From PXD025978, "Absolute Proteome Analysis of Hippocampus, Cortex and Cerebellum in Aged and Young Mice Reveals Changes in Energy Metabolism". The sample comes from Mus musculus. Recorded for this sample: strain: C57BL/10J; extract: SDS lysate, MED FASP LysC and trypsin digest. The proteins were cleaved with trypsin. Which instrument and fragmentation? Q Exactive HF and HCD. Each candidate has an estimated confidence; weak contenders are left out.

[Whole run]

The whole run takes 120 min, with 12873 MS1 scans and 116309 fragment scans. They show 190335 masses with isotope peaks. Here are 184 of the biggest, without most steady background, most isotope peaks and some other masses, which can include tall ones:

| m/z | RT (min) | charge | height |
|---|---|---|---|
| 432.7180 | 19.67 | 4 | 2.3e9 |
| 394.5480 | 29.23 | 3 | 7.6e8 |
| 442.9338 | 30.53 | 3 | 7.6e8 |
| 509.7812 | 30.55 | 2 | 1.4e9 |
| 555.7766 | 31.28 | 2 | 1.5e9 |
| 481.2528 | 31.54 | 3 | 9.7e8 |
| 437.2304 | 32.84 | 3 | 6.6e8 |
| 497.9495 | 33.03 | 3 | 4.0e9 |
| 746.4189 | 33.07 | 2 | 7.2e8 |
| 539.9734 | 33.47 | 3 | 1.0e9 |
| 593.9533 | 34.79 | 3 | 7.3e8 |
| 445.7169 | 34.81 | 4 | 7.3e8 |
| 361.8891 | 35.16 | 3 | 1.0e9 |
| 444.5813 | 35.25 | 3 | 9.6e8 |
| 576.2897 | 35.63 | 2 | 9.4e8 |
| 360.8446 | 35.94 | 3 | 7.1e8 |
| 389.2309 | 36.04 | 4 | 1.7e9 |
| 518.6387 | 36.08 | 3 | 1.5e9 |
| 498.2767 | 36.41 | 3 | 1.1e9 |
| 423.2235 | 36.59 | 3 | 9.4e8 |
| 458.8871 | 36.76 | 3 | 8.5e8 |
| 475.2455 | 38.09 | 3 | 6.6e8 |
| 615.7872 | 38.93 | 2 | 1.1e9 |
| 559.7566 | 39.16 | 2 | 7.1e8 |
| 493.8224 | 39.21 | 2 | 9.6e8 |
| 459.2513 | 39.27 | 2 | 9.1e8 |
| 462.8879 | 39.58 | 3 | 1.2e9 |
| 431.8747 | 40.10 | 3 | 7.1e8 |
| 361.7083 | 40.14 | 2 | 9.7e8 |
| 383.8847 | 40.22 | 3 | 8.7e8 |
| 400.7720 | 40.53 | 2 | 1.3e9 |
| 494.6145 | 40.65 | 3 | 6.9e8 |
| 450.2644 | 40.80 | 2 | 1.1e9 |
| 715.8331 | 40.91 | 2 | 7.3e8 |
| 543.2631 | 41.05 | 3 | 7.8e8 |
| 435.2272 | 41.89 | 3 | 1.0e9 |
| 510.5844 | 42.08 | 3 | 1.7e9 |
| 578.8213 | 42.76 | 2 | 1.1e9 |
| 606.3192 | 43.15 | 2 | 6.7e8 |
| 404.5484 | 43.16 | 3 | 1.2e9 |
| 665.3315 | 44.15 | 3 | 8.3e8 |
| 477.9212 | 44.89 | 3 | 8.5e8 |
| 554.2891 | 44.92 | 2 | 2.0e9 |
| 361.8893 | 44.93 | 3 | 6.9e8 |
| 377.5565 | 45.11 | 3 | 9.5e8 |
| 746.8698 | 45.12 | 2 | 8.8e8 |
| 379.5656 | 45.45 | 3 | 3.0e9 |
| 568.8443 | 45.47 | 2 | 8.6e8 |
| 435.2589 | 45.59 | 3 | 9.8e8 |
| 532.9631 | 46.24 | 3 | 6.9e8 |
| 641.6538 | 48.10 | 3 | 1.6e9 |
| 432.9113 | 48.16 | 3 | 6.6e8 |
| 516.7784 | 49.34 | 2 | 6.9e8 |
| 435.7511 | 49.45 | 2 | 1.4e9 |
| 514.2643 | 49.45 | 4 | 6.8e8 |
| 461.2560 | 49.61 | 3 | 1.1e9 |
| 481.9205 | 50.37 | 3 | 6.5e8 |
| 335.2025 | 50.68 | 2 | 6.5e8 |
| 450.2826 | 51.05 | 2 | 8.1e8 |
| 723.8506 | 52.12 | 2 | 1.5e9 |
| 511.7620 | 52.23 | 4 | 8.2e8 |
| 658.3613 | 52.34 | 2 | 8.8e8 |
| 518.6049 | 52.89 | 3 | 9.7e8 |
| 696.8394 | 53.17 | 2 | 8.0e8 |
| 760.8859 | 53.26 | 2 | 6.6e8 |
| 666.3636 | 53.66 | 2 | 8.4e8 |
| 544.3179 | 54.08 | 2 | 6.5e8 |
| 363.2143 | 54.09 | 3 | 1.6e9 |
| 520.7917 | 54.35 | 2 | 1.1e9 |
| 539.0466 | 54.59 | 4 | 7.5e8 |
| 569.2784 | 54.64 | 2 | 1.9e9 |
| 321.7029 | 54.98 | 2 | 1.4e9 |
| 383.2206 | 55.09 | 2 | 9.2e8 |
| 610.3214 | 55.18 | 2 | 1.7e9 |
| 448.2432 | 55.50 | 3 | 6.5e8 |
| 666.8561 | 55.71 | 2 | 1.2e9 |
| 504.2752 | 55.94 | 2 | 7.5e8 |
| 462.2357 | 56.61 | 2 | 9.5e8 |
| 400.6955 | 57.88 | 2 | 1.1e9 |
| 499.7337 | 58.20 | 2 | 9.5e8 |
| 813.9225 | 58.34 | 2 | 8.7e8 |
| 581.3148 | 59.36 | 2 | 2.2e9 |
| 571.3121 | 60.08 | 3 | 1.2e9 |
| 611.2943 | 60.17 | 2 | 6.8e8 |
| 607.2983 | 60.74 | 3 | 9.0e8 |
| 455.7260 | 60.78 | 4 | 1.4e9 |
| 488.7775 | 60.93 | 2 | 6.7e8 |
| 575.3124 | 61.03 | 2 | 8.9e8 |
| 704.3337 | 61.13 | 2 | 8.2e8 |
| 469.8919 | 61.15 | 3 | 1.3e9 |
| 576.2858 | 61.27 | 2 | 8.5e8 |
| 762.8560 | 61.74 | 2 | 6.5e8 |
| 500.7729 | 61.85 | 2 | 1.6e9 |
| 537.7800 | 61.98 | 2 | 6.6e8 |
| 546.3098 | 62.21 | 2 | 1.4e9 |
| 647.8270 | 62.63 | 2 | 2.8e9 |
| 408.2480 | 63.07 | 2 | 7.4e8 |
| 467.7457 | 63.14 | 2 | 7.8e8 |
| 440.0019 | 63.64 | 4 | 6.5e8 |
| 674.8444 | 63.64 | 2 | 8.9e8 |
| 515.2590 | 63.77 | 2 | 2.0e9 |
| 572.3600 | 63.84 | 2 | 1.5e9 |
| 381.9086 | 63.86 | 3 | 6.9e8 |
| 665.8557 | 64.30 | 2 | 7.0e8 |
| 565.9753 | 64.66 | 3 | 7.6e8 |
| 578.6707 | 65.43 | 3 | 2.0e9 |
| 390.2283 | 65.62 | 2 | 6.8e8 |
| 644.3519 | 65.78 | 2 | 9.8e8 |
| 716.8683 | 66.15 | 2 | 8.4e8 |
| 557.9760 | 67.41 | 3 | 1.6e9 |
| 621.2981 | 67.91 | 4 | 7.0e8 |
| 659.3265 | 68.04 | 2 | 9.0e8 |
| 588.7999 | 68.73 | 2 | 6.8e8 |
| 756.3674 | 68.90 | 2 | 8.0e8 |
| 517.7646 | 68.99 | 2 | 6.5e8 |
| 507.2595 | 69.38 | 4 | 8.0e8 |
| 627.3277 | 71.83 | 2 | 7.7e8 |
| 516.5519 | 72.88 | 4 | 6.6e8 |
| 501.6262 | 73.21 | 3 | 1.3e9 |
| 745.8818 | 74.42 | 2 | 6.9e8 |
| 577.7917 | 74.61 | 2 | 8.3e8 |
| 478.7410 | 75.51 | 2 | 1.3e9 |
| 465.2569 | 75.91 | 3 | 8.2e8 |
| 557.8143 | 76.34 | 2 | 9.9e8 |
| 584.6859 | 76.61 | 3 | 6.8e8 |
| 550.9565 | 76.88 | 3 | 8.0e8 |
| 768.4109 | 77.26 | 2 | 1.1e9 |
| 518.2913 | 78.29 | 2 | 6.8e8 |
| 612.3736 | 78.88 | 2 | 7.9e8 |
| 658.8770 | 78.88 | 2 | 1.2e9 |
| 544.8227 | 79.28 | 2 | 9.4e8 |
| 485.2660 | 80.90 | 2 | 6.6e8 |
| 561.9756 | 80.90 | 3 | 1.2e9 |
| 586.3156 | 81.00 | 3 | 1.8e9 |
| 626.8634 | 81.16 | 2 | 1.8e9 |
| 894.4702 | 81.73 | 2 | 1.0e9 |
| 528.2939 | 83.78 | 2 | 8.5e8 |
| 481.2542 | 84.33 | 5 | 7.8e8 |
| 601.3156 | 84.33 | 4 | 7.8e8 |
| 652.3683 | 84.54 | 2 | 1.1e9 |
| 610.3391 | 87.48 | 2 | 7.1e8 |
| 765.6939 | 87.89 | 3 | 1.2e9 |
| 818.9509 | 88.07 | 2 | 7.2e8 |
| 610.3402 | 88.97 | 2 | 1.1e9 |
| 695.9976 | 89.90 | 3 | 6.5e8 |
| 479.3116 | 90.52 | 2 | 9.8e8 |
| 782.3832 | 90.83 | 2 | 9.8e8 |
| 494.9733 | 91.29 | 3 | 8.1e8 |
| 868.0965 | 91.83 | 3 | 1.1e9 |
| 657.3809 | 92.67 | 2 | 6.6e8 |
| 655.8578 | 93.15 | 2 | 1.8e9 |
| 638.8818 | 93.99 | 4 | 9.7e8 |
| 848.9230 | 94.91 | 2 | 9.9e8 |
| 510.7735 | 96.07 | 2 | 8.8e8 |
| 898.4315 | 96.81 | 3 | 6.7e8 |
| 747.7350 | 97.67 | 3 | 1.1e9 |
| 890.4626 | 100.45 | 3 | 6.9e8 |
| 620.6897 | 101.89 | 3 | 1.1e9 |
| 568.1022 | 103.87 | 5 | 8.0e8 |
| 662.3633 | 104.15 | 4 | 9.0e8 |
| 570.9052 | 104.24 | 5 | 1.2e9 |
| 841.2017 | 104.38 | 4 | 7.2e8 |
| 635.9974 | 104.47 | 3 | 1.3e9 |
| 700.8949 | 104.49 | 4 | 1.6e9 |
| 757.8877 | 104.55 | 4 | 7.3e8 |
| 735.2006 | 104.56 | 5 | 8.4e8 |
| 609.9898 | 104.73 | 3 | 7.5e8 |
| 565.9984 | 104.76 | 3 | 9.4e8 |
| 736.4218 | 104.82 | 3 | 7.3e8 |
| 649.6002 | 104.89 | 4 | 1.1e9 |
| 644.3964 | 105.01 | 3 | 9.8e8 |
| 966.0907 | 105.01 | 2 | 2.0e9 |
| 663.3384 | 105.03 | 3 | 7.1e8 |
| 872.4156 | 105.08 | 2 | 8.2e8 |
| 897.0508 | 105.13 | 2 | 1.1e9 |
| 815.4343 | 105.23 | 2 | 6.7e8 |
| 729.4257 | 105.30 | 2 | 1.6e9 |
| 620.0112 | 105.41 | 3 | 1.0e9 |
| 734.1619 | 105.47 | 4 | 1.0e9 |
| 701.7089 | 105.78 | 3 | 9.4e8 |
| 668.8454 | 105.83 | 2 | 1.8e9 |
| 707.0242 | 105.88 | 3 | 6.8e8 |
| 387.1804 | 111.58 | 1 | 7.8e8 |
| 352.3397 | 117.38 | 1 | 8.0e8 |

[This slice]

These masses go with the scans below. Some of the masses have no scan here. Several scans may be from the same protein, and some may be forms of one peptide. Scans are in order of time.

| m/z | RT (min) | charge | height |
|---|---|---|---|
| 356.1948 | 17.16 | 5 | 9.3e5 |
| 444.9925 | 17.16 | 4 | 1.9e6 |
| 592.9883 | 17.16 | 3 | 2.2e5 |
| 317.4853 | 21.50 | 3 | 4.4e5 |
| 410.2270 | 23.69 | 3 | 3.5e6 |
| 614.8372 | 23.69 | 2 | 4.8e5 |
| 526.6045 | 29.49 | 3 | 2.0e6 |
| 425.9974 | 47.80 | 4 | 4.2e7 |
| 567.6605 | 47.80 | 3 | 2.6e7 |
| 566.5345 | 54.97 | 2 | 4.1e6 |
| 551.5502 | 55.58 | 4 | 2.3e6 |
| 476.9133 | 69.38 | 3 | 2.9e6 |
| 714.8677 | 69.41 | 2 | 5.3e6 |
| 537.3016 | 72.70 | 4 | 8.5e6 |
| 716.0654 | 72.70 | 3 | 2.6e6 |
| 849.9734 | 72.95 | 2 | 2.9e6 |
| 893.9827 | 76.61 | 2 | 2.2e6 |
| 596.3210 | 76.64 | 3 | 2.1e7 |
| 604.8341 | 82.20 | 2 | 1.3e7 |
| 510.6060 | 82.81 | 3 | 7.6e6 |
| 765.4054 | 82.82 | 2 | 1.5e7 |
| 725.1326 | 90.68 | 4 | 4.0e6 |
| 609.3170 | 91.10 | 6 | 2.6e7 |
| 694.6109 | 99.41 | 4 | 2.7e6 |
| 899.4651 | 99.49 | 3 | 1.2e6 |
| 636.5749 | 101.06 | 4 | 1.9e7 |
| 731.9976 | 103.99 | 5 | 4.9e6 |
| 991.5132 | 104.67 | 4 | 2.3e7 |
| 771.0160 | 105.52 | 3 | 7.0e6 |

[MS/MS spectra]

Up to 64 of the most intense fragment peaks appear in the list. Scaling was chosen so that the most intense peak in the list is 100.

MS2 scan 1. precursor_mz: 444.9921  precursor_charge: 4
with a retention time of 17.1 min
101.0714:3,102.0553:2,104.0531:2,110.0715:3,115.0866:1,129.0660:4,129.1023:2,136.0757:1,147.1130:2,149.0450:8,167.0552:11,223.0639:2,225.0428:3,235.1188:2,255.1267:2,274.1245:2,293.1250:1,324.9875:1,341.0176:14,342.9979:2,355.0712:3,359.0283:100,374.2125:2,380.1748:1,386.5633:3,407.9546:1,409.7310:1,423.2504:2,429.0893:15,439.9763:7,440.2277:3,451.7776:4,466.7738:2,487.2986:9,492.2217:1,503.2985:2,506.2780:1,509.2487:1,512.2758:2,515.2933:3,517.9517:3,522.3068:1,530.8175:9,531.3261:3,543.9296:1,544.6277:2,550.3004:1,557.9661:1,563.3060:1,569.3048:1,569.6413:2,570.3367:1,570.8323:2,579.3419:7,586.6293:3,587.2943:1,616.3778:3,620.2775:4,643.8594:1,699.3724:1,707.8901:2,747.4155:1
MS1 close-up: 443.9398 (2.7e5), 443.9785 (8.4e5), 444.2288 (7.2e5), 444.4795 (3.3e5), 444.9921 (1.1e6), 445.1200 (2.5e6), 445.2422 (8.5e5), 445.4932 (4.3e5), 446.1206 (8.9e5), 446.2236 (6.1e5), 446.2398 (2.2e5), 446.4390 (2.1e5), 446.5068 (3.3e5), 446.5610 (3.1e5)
Peptide call: AGPHEQPSATTLQRRK (confidence 99%)
From: Protein MTSS 2 (Mtss2, Q6P9S0)
Peak assignments:
101.0714  a(2)
102.0553  imm. E
110.0715  imm. H
129.0660  b(2)
129.1023  y(1)-H2O
147.1130  y(1)
386.5633  y(10)+++
451.7776  y(7)++
487.2986  y(8)++
492.2217  b(5)
517.9517  y(13)+++
522.3068  y(9)-NH3++
530.8175  y(9)++
550.3004  y(14)+++
569.3048  y(15)+++
569.6413  y(15)+++ 13C
570.8323  y(10)-NH3++
579.3419  y(10)++
620.2775  b(6)
699.3724  y(12)-NH3++
707.8901  y(12)++

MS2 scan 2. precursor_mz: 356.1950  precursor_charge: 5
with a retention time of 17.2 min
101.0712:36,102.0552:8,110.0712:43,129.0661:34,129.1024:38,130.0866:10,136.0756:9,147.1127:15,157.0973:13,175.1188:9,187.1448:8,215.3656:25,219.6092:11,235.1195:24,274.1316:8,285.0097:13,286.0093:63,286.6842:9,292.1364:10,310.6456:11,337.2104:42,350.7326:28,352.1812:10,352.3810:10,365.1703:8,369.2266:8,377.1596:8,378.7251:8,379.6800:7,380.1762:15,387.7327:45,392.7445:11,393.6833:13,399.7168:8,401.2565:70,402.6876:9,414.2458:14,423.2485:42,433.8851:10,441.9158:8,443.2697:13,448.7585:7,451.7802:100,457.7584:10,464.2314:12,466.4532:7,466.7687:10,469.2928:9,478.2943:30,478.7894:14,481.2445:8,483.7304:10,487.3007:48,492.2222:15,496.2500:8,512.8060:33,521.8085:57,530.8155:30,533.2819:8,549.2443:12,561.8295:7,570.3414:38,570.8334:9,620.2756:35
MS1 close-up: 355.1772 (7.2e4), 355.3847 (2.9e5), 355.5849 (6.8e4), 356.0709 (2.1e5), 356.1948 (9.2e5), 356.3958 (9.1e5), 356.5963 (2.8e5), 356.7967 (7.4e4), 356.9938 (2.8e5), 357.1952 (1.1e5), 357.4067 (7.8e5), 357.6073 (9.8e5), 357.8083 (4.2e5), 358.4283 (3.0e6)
Same neutral mass as scan 1, in a different charge state and at about the same time. The peaks in common include that scan's b(2), b(5), b(6), y(1), y(7)++, y(8)++ and y(9)++.
Peptide call: AGPHEQPSATTLQRRK (confidence 99%)
From: Protein MTSS 2 (Mtss2, Q6P9S0)
Peak assignments:
101.0712  a(2)
102.0552  imm. E
110.0712  imm. H
129.0661  b(2)
129.1024  y(1)-H2O
130.0866  y(1)-NH3
147.1127  y(1)
235.1195  int(PH)
310.6456  b(6)++
350.7326  y(5)++
392.7445  y(6)-NH3++
393.6833  b(8)-H2O++
401.2565  y(6)++
402.6876  b(8)++
443.2697  y(7)-NH3++
451.7802  y(7)++
478.2943  y(8)-H2O++
478.7894  y(8)-NH3++
487.3007  y(8)++
492.2222  b(5)
521.8085  y(9)-H2O++
530.8155  y(9)++
570.3414  y(4)-NH3
570.8334  y(10)-NH3++
620.2756  b(6)

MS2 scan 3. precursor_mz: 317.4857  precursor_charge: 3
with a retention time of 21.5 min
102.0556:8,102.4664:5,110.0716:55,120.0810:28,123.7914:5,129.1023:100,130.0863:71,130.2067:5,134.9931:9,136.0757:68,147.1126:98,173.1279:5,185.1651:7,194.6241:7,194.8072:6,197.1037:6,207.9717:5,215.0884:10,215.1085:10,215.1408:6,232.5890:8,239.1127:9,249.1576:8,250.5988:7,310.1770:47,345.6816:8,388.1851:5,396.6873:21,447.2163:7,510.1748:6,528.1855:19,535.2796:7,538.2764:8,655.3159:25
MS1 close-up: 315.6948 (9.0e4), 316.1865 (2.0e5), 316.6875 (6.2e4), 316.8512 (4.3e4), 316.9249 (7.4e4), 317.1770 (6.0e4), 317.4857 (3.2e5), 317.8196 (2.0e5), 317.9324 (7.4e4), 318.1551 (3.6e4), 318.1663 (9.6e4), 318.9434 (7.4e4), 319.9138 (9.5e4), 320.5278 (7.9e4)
Peptide call: GTHCELYK (confidence 99%)
From: Delta and Notch-like epidermal growth factor-related receptor (Dner, Q8JZM4)
Peak assignments:
102.0556  imm. E
110.0716  imm. H
129.1023  y(1)-H2O
130.0863  y(1)-NH3
136.0757  imm. Y
147.1126  y(1)
239.1127  int(TH)
310.1770  y(2)
396.6873  y(6)++
447.2163  y(7)++
510.1748  b(5)-H2O
528.1855  b(5)
535.2796  y(4)-NH3
655.3159  y(5)

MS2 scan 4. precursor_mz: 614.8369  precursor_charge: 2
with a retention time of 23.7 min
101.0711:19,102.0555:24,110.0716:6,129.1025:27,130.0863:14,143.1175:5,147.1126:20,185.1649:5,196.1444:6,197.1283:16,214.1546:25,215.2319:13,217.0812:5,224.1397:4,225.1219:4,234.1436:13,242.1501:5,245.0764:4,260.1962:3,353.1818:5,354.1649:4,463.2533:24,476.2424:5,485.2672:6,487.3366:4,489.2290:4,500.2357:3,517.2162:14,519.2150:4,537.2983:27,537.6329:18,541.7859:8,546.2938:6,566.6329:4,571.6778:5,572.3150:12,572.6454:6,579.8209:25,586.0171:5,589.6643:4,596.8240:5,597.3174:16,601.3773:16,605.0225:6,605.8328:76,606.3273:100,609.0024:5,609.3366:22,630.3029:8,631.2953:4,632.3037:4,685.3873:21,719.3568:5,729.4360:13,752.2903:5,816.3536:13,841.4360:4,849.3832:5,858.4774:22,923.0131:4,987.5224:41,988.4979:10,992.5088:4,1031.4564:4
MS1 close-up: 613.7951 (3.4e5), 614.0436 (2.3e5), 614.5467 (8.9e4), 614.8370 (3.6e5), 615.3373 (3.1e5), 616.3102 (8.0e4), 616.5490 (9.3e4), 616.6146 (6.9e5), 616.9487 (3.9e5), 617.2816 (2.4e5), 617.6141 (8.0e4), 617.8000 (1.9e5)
Peptide call: QLEEQNARLK (confidence 99%)
From: Dynactin subunit 1 (Dctn1, O08788)
Peak assignments:
101.0711  a(1)
102.0555  imm. E
129.1025  y(1)-H2O
130.0863  y(1)-NH3
147.1126  y(1)
214.1546  a(2)
224.1397  b(2)-H2O
225.1219  b(2)-NH3
242.1501  b(2)
260.1962  y(2)
353.1818  b(3)-H2O
354.1649  b(3)-NH3
487.3366  y(4)
500.2357  b(4)
541.7859  b(9)++
601.3773  y(5)
605.8328  prec-H2O++
606.3273  prec-NH3++
729.4360  y(6)
858.4774  y(7)
987.5224  y(8)
Likely also present: RCQEIQNGSESEVSASQRTQSK, charge 4, m/z 613.79; its peaks: y(2) 234.1436, y(4) 463.2533, b(4) 517.2162, b(5) 630.3029, y(9) 992.5088

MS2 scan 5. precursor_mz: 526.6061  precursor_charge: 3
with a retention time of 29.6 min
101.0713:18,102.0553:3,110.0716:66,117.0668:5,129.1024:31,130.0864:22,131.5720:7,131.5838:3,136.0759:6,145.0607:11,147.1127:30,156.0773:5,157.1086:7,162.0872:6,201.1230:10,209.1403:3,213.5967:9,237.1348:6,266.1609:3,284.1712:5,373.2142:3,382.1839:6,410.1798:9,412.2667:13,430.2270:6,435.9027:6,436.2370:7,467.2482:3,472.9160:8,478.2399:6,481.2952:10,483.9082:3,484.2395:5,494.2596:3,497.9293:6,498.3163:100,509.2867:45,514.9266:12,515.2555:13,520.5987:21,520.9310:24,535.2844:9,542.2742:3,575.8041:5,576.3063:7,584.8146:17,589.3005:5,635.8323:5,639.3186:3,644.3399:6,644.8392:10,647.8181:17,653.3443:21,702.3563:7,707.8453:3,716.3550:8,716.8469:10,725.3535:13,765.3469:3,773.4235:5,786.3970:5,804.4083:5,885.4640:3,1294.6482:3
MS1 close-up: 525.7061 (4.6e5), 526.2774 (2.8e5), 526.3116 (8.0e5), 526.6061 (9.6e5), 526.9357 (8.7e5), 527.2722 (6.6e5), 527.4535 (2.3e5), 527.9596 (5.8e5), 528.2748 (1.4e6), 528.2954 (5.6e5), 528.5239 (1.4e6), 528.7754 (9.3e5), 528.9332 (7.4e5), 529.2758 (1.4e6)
Peptide call: no reliable match

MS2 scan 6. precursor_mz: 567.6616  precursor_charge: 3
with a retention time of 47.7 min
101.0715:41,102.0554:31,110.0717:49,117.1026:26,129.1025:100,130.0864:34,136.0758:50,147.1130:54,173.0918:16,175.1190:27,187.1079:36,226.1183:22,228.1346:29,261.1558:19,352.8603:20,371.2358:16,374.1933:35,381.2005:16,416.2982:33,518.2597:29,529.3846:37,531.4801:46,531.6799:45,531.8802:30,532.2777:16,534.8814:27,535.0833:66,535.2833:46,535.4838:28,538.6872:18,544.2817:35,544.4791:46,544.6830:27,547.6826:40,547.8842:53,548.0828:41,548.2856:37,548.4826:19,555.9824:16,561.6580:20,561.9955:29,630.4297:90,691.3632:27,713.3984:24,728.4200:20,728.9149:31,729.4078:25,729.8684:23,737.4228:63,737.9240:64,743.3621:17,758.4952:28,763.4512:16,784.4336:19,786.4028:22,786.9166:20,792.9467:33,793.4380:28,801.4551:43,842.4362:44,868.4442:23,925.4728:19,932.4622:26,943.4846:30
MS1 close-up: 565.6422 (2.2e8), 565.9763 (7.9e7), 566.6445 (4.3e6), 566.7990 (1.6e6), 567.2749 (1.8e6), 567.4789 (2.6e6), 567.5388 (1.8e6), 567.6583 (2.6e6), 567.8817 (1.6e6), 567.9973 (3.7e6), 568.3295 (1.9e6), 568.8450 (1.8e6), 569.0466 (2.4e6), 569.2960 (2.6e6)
Peptide call: VQTRLDETQTLLRK (confidence 99%)
From: Dynactin subunit 1 (Dctn1, O08788)
Peak assignments:
101.0715  imm. Q
102.0554  imm. E
129.1025  y(1)-H2O
130.0864  y(1)-NH3
147.1130  y(1)
228.1346  b(2)
371.2358  y(6)-NH3++
416.2982  y(3)
529.3846  y(4)
561.6580  prec-H2O+++
561.9955  prec-H2O+++ 13C
630.4297  y(5)
713.3984  b(6)
728.4200  y(12)-H2O++
728.9149  y(12)-NH3++
737.4228  y(12)++
737.9240  y(12)++ 13C
758.4952  y(6)
792.9467  y(13)-NH3++
801.4551  y(13)++
842.4362  b(7)
925.4728  b(8)-H2O
943.4846  b(8)

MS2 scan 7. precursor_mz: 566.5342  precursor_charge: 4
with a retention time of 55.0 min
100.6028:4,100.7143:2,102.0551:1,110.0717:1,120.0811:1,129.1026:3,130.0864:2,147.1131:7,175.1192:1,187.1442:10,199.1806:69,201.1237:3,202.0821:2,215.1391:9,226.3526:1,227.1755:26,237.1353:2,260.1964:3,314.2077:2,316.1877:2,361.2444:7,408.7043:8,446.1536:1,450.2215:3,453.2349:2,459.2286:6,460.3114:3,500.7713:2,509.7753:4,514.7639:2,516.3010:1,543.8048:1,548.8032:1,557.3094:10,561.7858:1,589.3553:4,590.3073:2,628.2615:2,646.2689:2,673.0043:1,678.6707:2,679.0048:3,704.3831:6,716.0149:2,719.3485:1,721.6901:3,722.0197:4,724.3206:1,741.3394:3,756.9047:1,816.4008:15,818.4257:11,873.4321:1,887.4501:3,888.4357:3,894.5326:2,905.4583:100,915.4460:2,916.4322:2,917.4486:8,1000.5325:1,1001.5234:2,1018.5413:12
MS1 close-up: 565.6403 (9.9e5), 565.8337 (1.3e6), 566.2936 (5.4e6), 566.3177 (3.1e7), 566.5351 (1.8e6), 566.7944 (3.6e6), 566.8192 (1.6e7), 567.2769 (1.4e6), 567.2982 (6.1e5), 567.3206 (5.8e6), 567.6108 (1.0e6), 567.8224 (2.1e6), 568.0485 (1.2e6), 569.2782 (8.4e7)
Peptide call: unassigned
A peptide near this m/z would explain some peaks: LLSNDEVTIK, charge 2, m/z 566.32; its peaks: y(1) 147.1131, b(2) 227.1755, y(2) 260.1964, b(3) 314.2077, y(3) 361.2444, y(4) 460.3114, y(5) 589.3553, y(6) 704.3831, y(7) 818.4257, y(8) 905.4583, y(9) 1018.5413

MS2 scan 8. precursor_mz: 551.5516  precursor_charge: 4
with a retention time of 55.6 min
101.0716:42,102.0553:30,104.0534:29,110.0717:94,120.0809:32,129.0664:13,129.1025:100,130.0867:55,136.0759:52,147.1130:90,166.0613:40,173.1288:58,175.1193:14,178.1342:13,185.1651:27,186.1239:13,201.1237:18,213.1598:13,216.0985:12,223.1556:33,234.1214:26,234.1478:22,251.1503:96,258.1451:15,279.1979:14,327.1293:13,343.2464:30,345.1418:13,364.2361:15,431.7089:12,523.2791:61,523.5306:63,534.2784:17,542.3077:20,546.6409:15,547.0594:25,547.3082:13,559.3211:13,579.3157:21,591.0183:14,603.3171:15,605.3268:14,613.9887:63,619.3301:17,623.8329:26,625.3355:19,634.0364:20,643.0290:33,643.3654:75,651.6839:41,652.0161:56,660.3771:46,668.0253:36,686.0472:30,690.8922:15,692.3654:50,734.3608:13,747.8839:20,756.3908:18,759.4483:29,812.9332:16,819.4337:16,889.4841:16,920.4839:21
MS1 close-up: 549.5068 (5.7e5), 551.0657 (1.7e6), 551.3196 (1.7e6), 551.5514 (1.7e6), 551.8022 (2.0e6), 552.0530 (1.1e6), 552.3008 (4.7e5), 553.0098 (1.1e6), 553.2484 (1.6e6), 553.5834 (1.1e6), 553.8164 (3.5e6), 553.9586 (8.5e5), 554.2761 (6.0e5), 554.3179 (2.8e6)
Peptide call: LHISQLQHENSILRGAQMK (confidence 99%)
From: Dynactin subunit 1 (Dctn1, O08788)
Peak assignments:
101.0716  imm. Q
102.0553  imm. E
104.0534  imm. M
110.0717  imm. H
129.1025  y(1)-H2O
130.0867  y(1)-NH3
147.1130  y(1)
223.1556  a(2)
251.1503  b(2)
364.2361  b(3)
523.2791  y(18)++++
523.5306  y(18)++++ 13C
613.9887  y(16)+++
623.8329  y(11)++
651.6839  y(17)+++
652.0161  y(17)+++ 13C
692.3654  y(12)++
747.8839  y(13)-NH3++
756.3908  y(13)++
812.9332  y(14)++
920.4839  y(16)++

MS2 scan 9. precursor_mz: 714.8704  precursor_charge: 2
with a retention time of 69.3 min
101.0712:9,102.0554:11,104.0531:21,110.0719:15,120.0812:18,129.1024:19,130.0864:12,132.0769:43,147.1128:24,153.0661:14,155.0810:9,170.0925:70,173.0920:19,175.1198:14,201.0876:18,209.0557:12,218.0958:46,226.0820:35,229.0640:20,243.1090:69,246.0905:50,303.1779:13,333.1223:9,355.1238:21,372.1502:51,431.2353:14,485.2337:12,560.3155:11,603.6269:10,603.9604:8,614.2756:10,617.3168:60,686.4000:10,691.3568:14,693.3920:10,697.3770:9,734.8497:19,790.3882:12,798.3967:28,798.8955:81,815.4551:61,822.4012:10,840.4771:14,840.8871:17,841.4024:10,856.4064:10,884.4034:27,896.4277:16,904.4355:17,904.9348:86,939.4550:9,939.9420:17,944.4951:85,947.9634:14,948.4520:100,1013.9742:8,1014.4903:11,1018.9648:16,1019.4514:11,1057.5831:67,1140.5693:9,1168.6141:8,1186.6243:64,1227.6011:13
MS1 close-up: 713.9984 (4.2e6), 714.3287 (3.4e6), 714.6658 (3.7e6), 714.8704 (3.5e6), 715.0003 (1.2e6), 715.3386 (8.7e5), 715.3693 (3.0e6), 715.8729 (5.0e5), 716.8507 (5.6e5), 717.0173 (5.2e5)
Peptide call: NQELEVVWQQR (confidence 90%)
From: a variant or close relative of Dynactin subunit 1 (Dctn1, O08788)
Peak assignments:
101.0712  imm. Q
102.0554  imm. E
175.1198  y(1)
226.0820  b(2)-NH3
243.1090  b(2)
303.1779  y(2)
355.1238  b(3)-NH3
372.1502  b(3)
431.2353  y(3)
485.2337  b(4)
614.2756  b(5)
617.3168  y(4)
815.4551  y(6)
944.4951  y(7)
1057.5831  y(8)
1168.6141  y(9)-H2O
1186.6243  y(9)
Likely also present: NMSPDLRQDFNMMEQRK, charge 3, m/z 714.00; its peaks: y(1) 147.1128, b(2) 246.0905, b(3) 333.1223, y(4) 560.3155, y(5) 691.3568, y(6) 822.4012

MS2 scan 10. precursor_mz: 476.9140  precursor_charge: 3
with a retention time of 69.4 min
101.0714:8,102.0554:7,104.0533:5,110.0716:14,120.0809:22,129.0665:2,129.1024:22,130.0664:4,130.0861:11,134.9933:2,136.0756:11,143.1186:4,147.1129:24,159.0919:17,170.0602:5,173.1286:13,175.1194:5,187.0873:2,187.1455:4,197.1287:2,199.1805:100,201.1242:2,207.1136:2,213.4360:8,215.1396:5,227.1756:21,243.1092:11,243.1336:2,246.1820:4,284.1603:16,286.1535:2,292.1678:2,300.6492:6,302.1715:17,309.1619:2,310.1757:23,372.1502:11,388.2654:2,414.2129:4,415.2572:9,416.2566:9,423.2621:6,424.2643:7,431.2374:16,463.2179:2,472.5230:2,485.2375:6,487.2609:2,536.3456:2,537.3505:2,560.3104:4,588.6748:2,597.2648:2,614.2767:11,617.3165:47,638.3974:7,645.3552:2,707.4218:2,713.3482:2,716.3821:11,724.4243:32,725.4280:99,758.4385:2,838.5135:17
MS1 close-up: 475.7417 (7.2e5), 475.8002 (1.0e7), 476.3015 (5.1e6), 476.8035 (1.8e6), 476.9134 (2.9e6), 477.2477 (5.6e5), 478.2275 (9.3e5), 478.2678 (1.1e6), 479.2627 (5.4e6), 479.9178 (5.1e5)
Same neutral mass as scan 9, at another charge and at about the same time. Shared peaks include that scan's b(2), b(3), b(4), b(5), y(1), y(3) and y(4).
Peptide call: NQELEVVWQQR (confidence 99%)
From: a variant or close relative of Dynactin subunit 1 (Dctn1, O08788)
Peak assignments:
101.0714  imm. Q
102.0554  imm. E
159.0919  imm. W
175.1194  y(1)
243.1092  b(2)
286.1535  y(2)-NH3
300.6492  y(4)-NH3++
309.1619  y(4)++
372.1502  b(3)
414.2129  y(3)-NH3
431.2374  y(3)
485.2375  b(4)
614.2767  b(5)
617.3165  y(4)
713.3482  b(6)
716.3821  y(5)
Likely also present: LISTLIYK, charge 2, m/z 475.80; its peaks: y(1) 147.1129, b(2) 227.1756, y(2) 310.1757, b(4) 415.2572, y(3) 423.2621, y(4) 536.3456, y(6) 724.4243

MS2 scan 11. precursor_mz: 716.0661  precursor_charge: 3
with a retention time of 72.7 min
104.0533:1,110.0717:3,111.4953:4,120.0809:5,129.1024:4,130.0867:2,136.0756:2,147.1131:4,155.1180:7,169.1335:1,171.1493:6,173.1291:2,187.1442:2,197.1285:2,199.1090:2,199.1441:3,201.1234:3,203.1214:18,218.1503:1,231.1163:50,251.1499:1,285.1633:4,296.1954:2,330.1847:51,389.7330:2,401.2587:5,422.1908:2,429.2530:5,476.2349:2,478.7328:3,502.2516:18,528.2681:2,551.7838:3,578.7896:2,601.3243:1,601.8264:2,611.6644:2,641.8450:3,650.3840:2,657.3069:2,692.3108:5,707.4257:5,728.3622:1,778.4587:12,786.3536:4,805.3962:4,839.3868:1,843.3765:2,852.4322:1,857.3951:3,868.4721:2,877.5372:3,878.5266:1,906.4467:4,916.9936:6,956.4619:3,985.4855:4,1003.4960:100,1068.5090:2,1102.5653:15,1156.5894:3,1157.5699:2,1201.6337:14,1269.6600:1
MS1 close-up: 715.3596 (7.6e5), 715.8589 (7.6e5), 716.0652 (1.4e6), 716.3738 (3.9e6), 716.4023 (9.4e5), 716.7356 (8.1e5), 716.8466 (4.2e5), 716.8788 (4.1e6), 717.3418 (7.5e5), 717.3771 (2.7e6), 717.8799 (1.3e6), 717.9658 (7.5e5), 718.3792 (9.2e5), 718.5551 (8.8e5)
Peptide call: LSLPPHEGPGGNLVAGALYRK (confidence 90%)
From: Dynactin subunit 1 (Dctn1, O08788)
Peak assignments:
110.0717  imm. H
129.1024  y(1)-H2O
130.0867  y(1)-NH3
136.0756  imm. Y
147.1131  y(1)
173.1291  a(2)
201.1234  b(2)
296.1954  b(3)-H2O
389.7330  y(7)++
578.7896  b(12)++
611.6644  y(18)+++
707.4257  y(6)
778.4587  y(7)
868.4721  y(17)++
877.5372  y(8)
916.9936  y(18)++
1156.5894  b(12)
1269.6600  b(13)

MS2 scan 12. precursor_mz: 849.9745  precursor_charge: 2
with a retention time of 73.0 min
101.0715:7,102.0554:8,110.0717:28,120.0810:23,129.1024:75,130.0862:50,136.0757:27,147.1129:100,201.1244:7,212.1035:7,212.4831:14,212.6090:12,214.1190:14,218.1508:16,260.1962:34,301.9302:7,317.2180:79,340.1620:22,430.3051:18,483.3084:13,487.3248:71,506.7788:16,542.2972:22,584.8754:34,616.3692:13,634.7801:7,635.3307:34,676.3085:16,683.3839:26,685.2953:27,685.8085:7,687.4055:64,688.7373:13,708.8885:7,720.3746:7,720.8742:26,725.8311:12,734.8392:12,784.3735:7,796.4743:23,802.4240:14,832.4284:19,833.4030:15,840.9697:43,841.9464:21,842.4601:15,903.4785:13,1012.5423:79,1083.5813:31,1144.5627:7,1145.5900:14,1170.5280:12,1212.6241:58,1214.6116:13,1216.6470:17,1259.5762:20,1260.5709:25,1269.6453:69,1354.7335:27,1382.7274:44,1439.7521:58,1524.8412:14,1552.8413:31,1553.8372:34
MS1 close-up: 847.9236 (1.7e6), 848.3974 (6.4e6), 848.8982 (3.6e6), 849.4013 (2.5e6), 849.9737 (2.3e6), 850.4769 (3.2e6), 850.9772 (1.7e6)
Peptide call: AAALRAEITDAEGLGLK (confidence 99%)
From: Dynactin subunit 1 (Dctn1, O08788)
Peak assignments:
102.0554  imm. E
129.1024  y(1)-H2O
130.0862  y(1)-NH3
147.1129  y(1)
214.1190  b(3)
260.1962  y(2)
317.2180  y(3)
430.3051  y(4)
483.3084  b(5)
487.3248  y(5)
506.7788  b(10)++
542.2972  b(11)++
616.3692  y(6)
635.3307  b(13)++
683.3839  b(7)
687.4055  y(7)
720.3746  b(15)++
796.4743  b(8)
802.4240  y(8)
840.9697  prec-H2O++
903.4785  y(9)
1012.5423  b(10)
1083.5813  b(11)
1145.5900  y(11)
1212.6241  b(12)
1216.6470  y(12)
1269.6453  b(13)
1354.7335  y(13)-H2O
1382.7274  b(14)
1439.7521  b(15)
1524.8412  a(16)
1552.8413  b(16)
1553.8372  b(16) 13C

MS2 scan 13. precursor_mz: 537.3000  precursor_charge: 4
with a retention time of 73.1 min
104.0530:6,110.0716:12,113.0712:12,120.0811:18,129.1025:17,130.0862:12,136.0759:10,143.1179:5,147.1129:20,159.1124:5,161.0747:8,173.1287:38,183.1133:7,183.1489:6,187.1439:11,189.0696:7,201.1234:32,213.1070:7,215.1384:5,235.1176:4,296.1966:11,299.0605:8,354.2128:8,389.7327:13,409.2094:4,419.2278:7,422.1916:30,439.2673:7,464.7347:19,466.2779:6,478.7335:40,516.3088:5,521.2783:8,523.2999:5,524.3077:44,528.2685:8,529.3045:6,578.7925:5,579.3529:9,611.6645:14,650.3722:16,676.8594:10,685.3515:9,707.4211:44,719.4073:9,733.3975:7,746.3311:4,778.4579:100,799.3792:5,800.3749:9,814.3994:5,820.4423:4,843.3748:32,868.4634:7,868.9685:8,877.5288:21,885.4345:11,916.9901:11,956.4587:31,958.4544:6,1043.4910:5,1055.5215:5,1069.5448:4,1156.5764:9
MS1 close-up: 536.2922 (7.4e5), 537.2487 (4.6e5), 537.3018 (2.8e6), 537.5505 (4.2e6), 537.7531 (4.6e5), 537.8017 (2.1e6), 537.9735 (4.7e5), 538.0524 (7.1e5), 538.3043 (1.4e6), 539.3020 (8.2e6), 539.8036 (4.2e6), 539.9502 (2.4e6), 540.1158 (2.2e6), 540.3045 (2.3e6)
Same neutral mass as scan 11, in a different charge state and at about the same time. The peaks in common include that scan's y(1), y(6), y(7), y(7)++, y(8), y(17)++, y(18)++ and y(18)+++.
Peptide call: LSLPPHEGPGGNLVAGALYRK (confidence 99%)
From: Dynactin subunit 1 (Dctn1, O08788)
Peak assignments:
110.0716  imm. H
129.1025  y(1)-H2O
130.0862  y(1)-NH3
136.0759  imm. Y
147.1129  y(1)
173.1287  a(2)
183.1133  b(2)-H2O
201.1234  b(2)
235.1176  int(PH)
296.1966  b(3)-H2O
354.2128  y(6)++
389.7327  y(7)++
439.2673  y(8)++
466.2779  y(3)
578.7925  b(12)++
611.6645  y(18)+++
707.4211  y(6)
778.4579  y(7)
868.4634  y(17)++
868.9685  y(17)++ 13C
877.5288  y(8)
916.9901  y(18)++
1156.5764  b(12)

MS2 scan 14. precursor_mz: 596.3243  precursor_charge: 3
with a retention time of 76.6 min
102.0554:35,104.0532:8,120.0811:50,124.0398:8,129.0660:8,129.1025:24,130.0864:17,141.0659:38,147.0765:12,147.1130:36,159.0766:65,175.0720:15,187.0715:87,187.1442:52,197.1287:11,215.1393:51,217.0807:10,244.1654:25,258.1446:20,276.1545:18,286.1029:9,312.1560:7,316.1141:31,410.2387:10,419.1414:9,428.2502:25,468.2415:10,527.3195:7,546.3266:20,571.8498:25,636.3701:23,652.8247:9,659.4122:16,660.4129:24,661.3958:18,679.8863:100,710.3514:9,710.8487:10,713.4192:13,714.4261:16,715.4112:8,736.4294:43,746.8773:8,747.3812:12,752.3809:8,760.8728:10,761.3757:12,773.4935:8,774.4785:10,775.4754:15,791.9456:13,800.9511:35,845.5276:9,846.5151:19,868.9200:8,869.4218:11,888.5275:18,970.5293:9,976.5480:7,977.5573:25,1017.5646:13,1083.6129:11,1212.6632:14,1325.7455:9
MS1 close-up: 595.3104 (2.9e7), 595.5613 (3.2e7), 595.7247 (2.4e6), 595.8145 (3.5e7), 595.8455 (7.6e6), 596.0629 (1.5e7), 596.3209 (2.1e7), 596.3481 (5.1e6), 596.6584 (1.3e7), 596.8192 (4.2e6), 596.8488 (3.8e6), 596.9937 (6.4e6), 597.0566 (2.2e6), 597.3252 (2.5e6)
Peptide call: GEELSEANVRLSLLEK (confidence 90%)
From: Dynactin subunit 1 (Dctn1, O08788)
Peak assignments:
102.0554  imm. E
129.1025  y(1)-H2O
130.0864  y(1)-NH3
147.1130  y(1)
159.0766  a(2)
187.0715  b(2)
258.1446  y(2)-H2O
276.1545  y(2)
316.1141  b(3)
527.3195  y(9)-H2O++
571.8498  y(10)++
636.3701  y(11)++
679.8863  y(12)++
736.4294  y(13)++
791.9456  y(14)-H2O++
800.9511  y(14)++

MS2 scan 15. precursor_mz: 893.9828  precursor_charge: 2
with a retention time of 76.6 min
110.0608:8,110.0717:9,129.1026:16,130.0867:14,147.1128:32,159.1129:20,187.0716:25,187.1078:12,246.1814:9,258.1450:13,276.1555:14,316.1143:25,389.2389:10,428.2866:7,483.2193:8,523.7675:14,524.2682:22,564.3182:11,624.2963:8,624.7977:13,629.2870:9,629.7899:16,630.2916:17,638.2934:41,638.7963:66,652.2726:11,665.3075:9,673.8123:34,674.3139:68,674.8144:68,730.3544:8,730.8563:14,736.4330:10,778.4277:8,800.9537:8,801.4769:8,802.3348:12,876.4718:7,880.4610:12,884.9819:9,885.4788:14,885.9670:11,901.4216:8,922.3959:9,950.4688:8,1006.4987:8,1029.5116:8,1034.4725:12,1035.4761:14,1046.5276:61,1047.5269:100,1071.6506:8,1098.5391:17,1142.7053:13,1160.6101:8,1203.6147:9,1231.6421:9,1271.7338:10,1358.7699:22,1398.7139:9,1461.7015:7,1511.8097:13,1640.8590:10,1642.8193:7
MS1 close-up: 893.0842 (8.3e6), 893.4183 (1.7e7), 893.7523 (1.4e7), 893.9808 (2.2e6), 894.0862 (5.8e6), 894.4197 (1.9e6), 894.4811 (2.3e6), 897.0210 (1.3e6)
Same neutral mass as scan 14, at another charge and at about the same time. The peaks in common include that scan's b(2), b(3), y(1), y(2), y(13)++ and y(14)++.
Peptide call: GEELSEANVRLSLLEK (confidence 99%)
From: Dynactin subunit 1 (Dctn1, O08788)
Peak assignments:
129.1026  y(1)-H2O
130.0867  y(1)-NH3
147.1128  y(1)
187.0716  b(2)
258.1450  y(2)-H2O
276.1555  y(2)
316.1143  b(3)
389.2389  y(3)
736.4330  y(13)++
800.9537  y(14)++
884.9819  prec-H2O++
885.4788  prec-NH3++
1071.6506  y(9)
1142.7053  y(10)
1271.7338  y(11)
1358.7699  y(12)
1398.7139  b(13)
1511.8097  b(14)
1640.8590  b(15)

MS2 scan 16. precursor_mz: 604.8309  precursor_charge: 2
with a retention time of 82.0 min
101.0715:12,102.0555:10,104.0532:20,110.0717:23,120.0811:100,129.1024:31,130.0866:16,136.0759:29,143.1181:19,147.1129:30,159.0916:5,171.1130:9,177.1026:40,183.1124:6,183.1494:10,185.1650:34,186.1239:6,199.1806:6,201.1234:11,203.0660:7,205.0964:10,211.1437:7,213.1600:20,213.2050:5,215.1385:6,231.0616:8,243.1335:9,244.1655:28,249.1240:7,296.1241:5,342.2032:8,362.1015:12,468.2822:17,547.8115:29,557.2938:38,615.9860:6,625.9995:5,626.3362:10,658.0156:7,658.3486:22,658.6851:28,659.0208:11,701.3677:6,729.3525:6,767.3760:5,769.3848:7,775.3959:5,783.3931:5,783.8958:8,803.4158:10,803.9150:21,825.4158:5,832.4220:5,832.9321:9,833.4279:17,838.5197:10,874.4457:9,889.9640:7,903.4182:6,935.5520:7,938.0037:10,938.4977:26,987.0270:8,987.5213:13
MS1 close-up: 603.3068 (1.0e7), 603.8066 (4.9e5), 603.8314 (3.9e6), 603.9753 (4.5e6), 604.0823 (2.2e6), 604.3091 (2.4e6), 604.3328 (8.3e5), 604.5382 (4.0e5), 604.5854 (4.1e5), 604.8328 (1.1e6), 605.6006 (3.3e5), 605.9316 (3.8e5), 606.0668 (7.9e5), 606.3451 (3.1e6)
Peptide call: unidentified

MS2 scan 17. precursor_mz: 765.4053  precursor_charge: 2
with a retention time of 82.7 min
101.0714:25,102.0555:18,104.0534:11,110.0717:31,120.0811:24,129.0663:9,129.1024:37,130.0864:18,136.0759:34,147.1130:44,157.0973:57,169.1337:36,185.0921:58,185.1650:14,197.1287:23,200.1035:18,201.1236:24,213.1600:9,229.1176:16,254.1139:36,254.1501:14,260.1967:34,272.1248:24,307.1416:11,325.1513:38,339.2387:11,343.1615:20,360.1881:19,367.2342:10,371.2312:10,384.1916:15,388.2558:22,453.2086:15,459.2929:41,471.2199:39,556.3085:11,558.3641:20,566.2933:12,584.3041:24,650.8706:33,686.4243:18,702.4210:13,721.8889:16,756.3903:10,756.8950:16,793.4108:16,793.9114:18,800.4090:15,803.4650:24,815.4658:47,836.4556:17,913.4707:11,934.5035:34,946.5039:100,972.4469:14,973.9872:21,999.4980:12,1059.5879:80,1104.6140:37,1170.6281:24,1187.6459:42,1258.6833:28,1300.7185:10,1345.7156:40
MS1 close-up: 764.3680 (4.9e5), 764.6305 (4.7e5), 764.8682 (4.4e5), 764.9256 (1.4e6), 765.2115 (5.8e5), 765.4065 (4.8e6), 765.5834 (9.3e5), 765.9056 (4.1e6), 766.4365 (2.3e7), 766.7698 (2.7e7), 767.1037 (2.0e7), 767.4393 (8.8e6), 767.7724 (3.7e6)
Peptide call: SPSAQLMEQVAQLK (confidence 99%)
From: Dynactin subunit 1 (Dctn1, O08788)
Peak assignments:
101.0714  imm. Q
102.0555  imm. E
104.0534  imm. M
129.1024  y(1)-H2O
130.0864  y(1)-NH3
147.1130  y(1)
157.0973  a(2)
185.0921  b(2)
200.1035  int(AQ)
254.1139  b(3)-H2O
260.1967  y(2)
272.1248  b(3)
325.1513  b(4)-H2O
343.1615  b(4)
371.2312  y(3)-NH3
388.2558  y(3)
453.2086  b(5)-H2O
459.2929  y(4)
471.2199  b(5)
556.3085  a(6)
558.3641  y(5)
566.2933  b(6)-H2O
584.3041  b(6)
686.4243  y(6)
721.8889  y(13)++
756.8950  prec-NH3++
815.4658  y(7)
946.5039  y(8)
972.4469  b(9)
1059.5879  y(9)
1170.6281  y(10)-NH3
1187.6459  y(10)
1258.6833  y(11)
1345.7156  y(12)

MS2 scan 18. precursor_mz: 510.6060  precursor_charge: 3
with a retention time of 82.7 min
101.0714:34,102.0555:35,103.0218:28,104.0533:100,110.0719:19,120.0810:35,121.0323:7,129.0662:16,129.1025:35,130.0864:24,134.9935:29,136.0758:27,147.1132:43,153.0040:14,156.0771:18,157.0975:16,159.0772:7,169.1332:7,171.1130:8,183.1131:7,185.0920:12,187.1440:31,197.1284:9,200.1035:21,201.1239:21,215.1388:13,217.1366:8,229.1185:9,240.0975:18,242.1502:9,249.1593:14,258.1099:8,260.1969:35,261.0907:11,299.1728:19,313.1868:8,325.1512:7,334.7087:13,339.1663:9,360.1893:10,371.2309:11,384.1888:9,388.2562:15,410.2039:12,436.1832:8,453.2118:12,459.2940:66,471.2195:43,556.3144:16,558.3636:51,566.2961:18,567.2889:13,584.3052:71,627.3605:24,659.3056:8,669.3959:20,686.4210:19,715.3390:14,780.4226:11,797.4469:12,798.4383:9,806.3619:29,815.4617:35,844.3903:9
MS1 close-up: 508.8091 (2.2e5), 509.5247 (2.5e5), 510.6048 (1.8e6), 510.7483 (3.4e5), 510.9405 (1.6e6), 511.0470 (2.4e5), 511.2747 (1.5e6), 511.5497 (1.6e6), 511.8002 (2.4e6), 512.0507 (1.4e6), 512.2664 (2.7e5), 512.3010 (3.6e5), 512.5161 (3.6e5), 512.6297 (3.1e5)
Same neutral mass as scan 17, at another charge and at about the same time. Recurring here: scan 17's b(6), y(1), y(2), y(3), y(4), y(5), y(6) and y(7).
Peptide call: SPSAQLMEQVAQLK (confidence 99%)
From: Dynactin subunit 1 (Dctn1, O08788)
Peak assignments:
101.0714  imm. Q
102.0555  imm. E
104.0533  imm. M
129.1025  y(1)-H2O
130.0864  y(1)-NH3
147.1132  y(1)
157.0975  a(2)
159.0772  int(SA)
171.1130  int(VA)
185.0920  b(2)
200.1035  int(AQ)
240.0975  int(EQ-H2O)
242.1502  int(QL)
258.1099  int(EQ)
260.1969  y(2)
261.0907  int(ME)
299.1728  int(QVA)
313.1868  int(AQL)
325.1512  b(4)-H2O
371.2309  y(3)-NH3
384.1888  int(PSAQ)
388.2562  y(3)
453.2118  b(5)-H2O
459.2940  y(4)
471.2195  b(5)
558.3636  y(5)
566.2961  b(6)-H2O
584.3052  b(6)
669.3959  y(6)-NH3
686.4210  y(6)
715.3390  b(7)
797.4469  y(7)-H2O
798.4383  y(7)-NH3
815.4617  y(7)
844.3903  b(8)

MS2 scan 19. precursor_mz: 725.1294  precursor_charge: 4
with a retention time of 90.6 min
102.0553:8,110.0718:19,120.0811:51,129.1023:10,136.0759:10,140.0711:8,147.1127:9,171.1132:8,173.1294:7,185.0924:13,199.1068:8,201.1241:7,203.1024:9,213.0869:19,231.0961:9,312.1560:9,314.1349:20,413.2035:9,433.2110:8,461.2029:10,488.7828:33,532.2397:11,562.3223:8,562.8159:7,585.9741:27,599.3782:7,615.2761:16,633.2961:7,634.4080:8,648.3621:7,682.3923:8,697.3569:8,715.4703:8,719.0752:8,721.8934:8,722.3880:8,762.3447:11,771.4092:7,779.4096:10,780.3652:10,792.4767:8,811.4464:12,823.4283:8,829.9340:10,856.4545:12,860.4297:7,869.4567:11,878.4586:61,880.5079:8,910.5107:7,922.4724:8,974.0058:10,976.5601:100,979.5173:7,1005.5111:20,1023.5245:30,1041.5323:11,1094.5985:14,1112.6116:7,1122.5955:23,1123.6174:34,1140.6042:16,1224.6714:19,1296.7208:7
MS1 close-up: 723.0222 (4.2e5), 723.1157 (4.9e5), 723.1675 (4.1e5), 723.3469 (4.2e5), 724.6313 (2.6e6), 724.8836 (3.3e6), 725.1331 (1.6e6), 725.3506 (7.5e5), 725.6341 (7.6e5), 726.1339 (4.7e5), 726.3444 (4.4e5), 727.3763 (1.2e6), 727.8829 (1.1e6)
Peptide call: ETVTQRPGATVPTDFATFPSSAFLRAK via the M+2 peak (confidence 90%)
From: Dynactin subunit 1 (Dctn1, O08788)
Peak assignments:
102.0553  a(1)
120.0811  imm. F
129.1023  y(1)-H2O
147.1127  y(1)
171.1132  int(PT-CO)
185.0924  int(PS)
199.1068  int(PT)
201.1241  y(2)-NH3
203.1024  a(2)
213.0869  b(2)-H2O
231.0961  b(2)
312.1560  b(3)-H2O
314.1349  int(PTD)
413.2035  b(4)-H2O
433.2110  int(TFPS)
461.2029  int(PTDF)
488.7828  y(9)++
532.2397  int(PTDFA)
562.3223  y(10)++
585.9741  y(16)+++
634.4080  y(5)
648.3621  y(12)++
697.3569  b(6)-H2O
721.8934  y(13)++
779.4096  y(14)++
792.4767  y(7)
829.9340  y(15)++
869.4567  b(8)
878.4586  y(16)++
922.4724  b(9)-H2O
976.5601  y(9)
1005.5111  y(19)-NH3++
1023.5245  b(10)-H2O
1041.5323  b(10)
1112.6116  a(11)
1122.5955  b(11)-H2O
1123.6174  y(10)
1140.6042  b(11)
1224.6714  y(11)

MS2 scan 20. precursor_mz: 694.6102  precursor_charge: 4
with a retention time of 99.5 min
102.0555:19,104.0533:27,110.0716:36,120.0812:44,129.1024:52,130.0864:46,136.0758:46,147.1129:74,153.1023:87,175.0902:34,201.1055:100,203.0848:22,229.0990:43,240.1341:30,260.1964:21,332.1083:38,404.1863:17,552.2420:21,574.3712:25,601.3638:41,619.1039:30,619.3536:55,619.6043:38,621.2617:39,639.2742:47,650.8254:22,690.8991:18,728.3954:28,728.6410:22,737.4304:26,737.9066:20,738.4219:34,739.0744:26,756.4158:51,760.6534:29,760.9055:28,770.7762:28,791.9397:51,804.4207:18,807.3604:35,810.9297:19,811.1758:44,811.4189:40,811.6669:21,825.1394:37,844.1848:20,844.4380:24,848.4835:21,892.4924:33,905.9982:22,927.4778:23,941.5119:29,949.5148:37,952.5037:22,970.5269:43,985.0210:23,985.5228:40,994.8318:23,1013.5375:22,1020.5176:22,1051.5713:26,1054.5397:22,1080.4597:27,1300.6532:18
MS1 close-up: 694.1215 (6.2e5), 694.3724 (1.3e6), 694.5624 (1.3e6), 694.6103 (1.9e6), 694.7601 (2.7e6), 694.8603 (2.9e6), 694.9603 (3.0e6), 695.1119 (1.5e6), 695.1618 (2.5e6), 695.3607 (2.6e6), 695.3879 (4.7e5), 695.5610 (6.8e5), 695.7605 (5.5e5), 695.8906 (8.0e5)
Peptide call: HGEEVSPAASDLAMVLTRGLSLEHQK (confidence 90%)
From: Protein MTSS 2 (Mtss2, Q6P9S0)
Peak assignments:
102.0555  imm. E
104.0533  imm. M
110.0716  imm. H
129.1024  y(1)-H2O
130.0864  y(1)-NH3
147.1129  y(1)
240.1341  int(PAA)
404.1863  b(8)++
552.2420  b(5)
621.2617  b(6)-H2O
639.2742  b(6)
690.8991  y(12)++
756.4158  y(13)++
791.9397  y(14)++
807.3604  b(8)
848.4835  y(15)++
905.9982  y(16)++
949.5148  y(17)++
985.0210  y(18)++
985.5228  y(18)++ 13C
1080.4597  b(11)

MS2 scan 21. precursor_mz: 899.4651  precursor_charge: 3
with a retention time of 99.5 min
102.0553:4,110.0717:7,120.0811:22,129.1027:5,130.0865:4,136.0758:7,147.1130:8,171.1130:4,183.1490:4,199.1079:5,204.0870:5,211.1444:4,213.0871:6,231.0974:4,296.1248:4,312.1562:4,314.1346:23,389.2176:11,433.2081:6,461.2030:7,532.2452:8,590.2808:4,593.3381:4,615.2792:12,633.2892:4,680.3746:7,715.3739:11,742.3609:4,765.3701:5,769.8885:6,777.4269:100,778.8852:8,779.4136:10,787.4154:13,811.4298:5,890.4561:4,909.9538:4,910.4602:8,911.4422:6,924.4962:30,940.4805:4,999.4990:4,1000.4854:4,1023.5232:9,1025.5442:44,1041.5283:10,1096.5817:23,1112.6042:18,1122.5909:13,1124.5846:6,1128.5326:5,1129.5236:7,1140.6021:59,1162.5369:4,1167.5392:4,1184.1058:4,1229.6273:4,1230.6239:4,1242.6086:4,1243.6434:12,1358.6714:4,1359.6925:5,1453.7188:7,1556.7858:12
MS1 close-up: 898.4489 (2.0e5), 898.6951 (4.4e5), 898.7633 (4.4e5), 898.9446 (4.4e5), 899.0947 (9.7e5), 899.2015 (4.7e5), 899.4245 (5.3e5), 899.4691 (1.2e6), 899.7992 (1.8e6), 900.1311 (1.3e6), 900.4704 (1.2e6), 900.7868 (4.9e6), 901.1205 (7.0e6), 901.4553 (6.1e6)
Peptide call: ETVTQRPGATVPTDFATFPSSAFLR (confidence 99%)
From: Dynactin subunit 1 (Dctn1, O08788)
Peak assignments:
102.0553  a(1)
120.0811  imm. F
171.1130  int(PT-CO)
199.1079  int(PT)
213.0871  b(2)-H2O
231.0974  b(2)
296.1248  int(PTD-H2O)
312.1562  b(3)-H2O
314.1346  int(PTD)
389.2176  y(7)++
433.2081  int(TFPS)
461.2030  int(PTDF)
593.3381  y(5)
633.2892  int(PTDFAT)
680.3746  y(6)
715.3739  b(6)
769.8885  y(14)-H2O++
777.4269  y(7)
778.8852  y(14)++
924.4962  y(8)
940.4805  b(9)
1000.4854  b(19)-NH3++
1023.5232  b(10)-H2O
1025.5442  y(9)
1041.5283  b(10)
1096.5817  y(10)
1112.6042  a(11)
1122.5909  b(11)-H2O
1124.5846  y(21)-H2O++
1140.6021  b(11)
1184.1058  y(22)++
1243.6434  y(11)
1358.6714  y(12)
1453.7188  b(14)
1556.7858  y(14)

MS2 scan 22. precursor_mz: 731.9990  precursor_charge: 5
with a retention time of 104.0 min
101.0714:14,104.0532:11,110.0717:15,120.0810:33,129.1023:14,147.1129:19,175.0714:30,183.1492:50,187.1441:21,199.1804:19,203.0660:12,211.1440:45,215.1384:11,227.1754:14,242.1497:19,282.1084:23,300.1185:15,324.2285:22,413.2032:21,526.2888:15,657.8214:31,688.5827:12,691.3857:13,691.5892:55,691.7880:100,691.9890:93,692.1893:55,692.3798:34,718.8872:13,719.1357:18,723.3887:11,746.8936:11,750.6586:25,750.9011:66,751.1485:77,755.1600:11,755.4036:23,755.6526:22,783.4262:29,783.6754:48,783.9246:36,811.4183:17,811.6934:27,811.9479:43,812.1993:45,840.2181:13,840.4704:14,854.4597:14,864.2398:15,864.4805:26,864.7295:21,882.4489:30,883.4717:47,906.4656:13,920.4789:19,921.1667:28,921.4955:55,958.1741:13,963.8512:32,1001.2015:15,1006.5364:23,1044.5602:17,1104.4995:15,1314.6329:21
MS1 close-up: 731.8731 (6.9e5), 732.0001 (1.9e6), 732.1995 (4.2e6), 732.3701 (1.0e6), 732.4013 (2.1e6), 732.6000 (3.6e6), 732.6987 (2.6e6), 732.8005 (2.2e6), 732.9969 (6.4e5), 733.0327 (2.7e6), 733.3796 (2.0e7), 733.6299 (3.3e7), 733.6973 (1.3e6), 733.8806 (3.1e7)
Peptide call: DSPLLLQQISAMRLHISQLQHENSILRGAQMK (confidence 90%)
From: Dynactin subunit 1 (Dctn1, O08788)
Peak assignments:
101.0714  imm. Q
104.0532  imm. M
110.0717  imm. H
129.1023  y(1)-H2O
147.1129  y(1)
175.0714  a(2)
203.0660  b(2)
282.1084  b(3)-H2O
300.1185  b(3)
324.2285  int(PLL)
413.2032  b(4)
526.2888  b(5)
691.5892  y(30)^5
691.7880  y(30)^5 13C
691.9890  y(30)^5 13C2
692.1893  y(30)^5 13C3
718.8872  b(13)-NH3++
854.4597  y(22)+++
883.4717  y(23)+++
920.4789  y(16)++
921.1667  y(24)+++
921.4955  y(24)+++ 13C
963.8512  y(25)+++
1006.5364  y(26)+++

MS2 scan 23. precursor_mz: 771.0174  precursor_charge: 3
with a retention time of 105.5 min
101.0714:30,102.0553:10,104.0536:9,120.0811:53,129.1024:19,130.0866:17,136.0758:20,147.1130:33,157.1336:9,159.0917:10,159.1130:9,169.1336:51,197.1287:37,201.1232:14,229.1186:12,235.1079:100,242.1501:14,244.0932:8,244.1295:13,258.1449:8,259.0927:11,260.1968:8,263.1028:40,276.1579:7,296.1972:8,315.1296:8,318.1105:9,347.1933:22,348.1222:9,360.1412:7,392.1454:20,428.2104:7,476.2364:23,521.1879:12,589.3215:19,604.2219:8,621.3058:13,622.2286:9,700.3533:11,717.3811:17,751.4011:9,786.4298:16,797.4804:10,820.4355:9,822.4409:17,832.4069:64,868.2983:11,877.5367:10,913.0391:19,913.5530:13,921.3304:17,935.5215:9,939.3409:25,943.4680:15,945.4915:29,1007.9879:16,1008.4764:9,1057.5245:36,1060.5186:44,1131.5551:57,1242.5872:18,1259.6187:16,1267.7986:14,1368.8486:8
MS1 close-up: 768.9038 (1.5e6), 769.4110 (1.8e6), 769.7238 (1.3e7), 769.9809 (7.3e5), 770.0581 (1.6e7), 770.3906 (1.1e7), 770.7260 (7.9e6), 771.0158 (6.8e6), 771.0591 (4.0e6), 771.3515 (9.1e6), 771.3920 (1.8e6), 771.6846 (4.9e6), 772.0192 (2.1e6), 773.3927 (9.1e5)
Peptide call: DFEETMDALQADIDQLEAEK (confidence 99%)
From: Dynactin subunit 1 (Dctn1, O08788)
Peak assignments:
101.0714  imm. Q
102.0553  imm. E
104.0536  imm. M
120.0811  imm. F
129.1024  y(1)-H2O
130.0866  y(1)-NH3
147.1130  y(1)
201.1232  int(DI-CO)
229.1186  int(DI)
235.1079  a(2)
242.1501  int(LQ)
244.0932  int(DQ)
258.1449  y(2)-H2O
259.0927  int(EE)
263.1028  b(2)
276.1579  y(2)
315.1296  int(QAD)
318.1105  int(MDA)
347.1933  y(3)
348.1222  int(TMD)
360.1412  int(EET)
392.1454  b(3)
476.2364  y(4)
521.1879  b(4)
589.3215  y(5)
604.2219  b(5)-H2O
621.3058  y(11)-H2O++
700.3533  y(6)-NH3
717.3811  y(6)
832.4069  y(7)
868.2983  b(7)
921.3304  b(8)-H2O
939.3409  b(8)
945.4915  y(8)
1060.5186  y(9)
1131.5551  y(10)
1242.5872  y(11)-NH3
1259.6187  y(11)

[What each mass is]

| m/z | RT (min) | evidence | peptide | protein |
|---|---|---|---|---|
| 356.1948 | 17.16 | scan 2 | AGPHEQPSATTLQRRK | Mtss2 |
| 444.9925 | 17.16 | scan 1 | AGPHEQPSATTLQRRK | Mtss2 |
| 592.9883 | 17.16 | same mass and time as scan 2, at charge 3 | AGPHEQPSATTLQRRK | Mtss2 |
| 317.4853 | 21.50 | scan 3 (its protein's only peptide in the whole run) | GTHCELYK | Dner (rests on one peptide) |
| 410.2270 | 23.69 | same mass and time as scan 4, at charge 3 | QLEEQNARLK | Dctn1 |
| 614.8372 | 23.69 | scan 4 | QLEEQNARLK | Dctn1 |
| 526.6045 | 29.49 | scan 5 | no label | - |
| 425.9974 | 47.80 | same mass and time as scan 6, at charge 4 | VQTRLDETQTLLRK | Dctn1 |
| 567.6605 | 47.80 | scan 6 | VQTRLDETQTLLRK | Dctn1 |
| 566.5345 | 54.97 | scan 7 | no label | - |
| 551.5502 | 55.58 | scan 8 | LHISQLQHENSILRGAQMK | Dctn1 |
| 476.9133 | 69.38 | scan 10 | NQELEVVWQQR | a variant or close relative of Dctn1 |
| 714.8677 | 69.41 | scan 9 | NQELEVVWQQR | a variant or close relative of Dctn1 |
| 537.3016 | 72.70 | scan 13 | LSLPPHEGPGGNLVAGALYRK | Dctn1 |
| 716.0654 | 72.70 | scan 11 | LSLPPHEGPGGNLVAGALYRK | Dctn1 |
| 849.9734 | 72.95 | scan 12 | AAALRAEITDAEGLGLK | Dctn1 |
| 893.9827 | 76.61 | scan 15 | GEELSEANVRLSLLEK | Dctn1 |
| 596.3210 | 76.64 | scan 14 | GEELSEANVRLSLLEK | Dctn1 |
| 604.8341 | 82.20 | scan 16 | no label | - |
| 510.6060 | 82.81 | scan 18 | SPSAQLMEQVAQLK | Dctn1 |
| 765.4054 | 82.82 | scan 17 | SPSAQLMEQVAQLK | Dctn1 |
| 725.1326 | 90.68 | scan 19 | ETVTQRPGATVPTDFATFPSSAFLRAK via the M+2 peak | Dctn1 |
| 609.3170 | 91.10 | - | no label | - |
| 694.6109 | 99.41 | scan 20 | HGEEVSPAASDLAMVLTRGLSLEHQK | Mtss2 |
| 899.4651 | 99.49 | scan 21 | ETVTQRPGATVPTDFATFPSSAFLR | Dctn1 |
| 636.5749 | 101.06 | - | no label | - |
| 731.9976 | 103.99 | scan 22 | DSPLLLQQISAMRLHISQLQHENSILRGAQMK | Dctn1 |
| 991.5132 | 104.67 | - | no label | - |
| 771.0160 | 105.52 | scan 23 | DFEETMDALQADIDQLEAEK | Dctn1 |

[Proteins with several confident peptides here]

- Scans 1, 2 and 20: 2 peptides of Protein MTSS 2 (Mtss2, Q6P9S0). These scans cover residues 344-359 and 399-424 of its 715 residues.
- Scans 4, 6, 8, 9, 10, 11, 12, 13, 14, 15, 17, 18, 19, 21, 22 and 23: 12 peptides of Dynactin subunit 1 (Dctn1, O08788) or of its close relatives.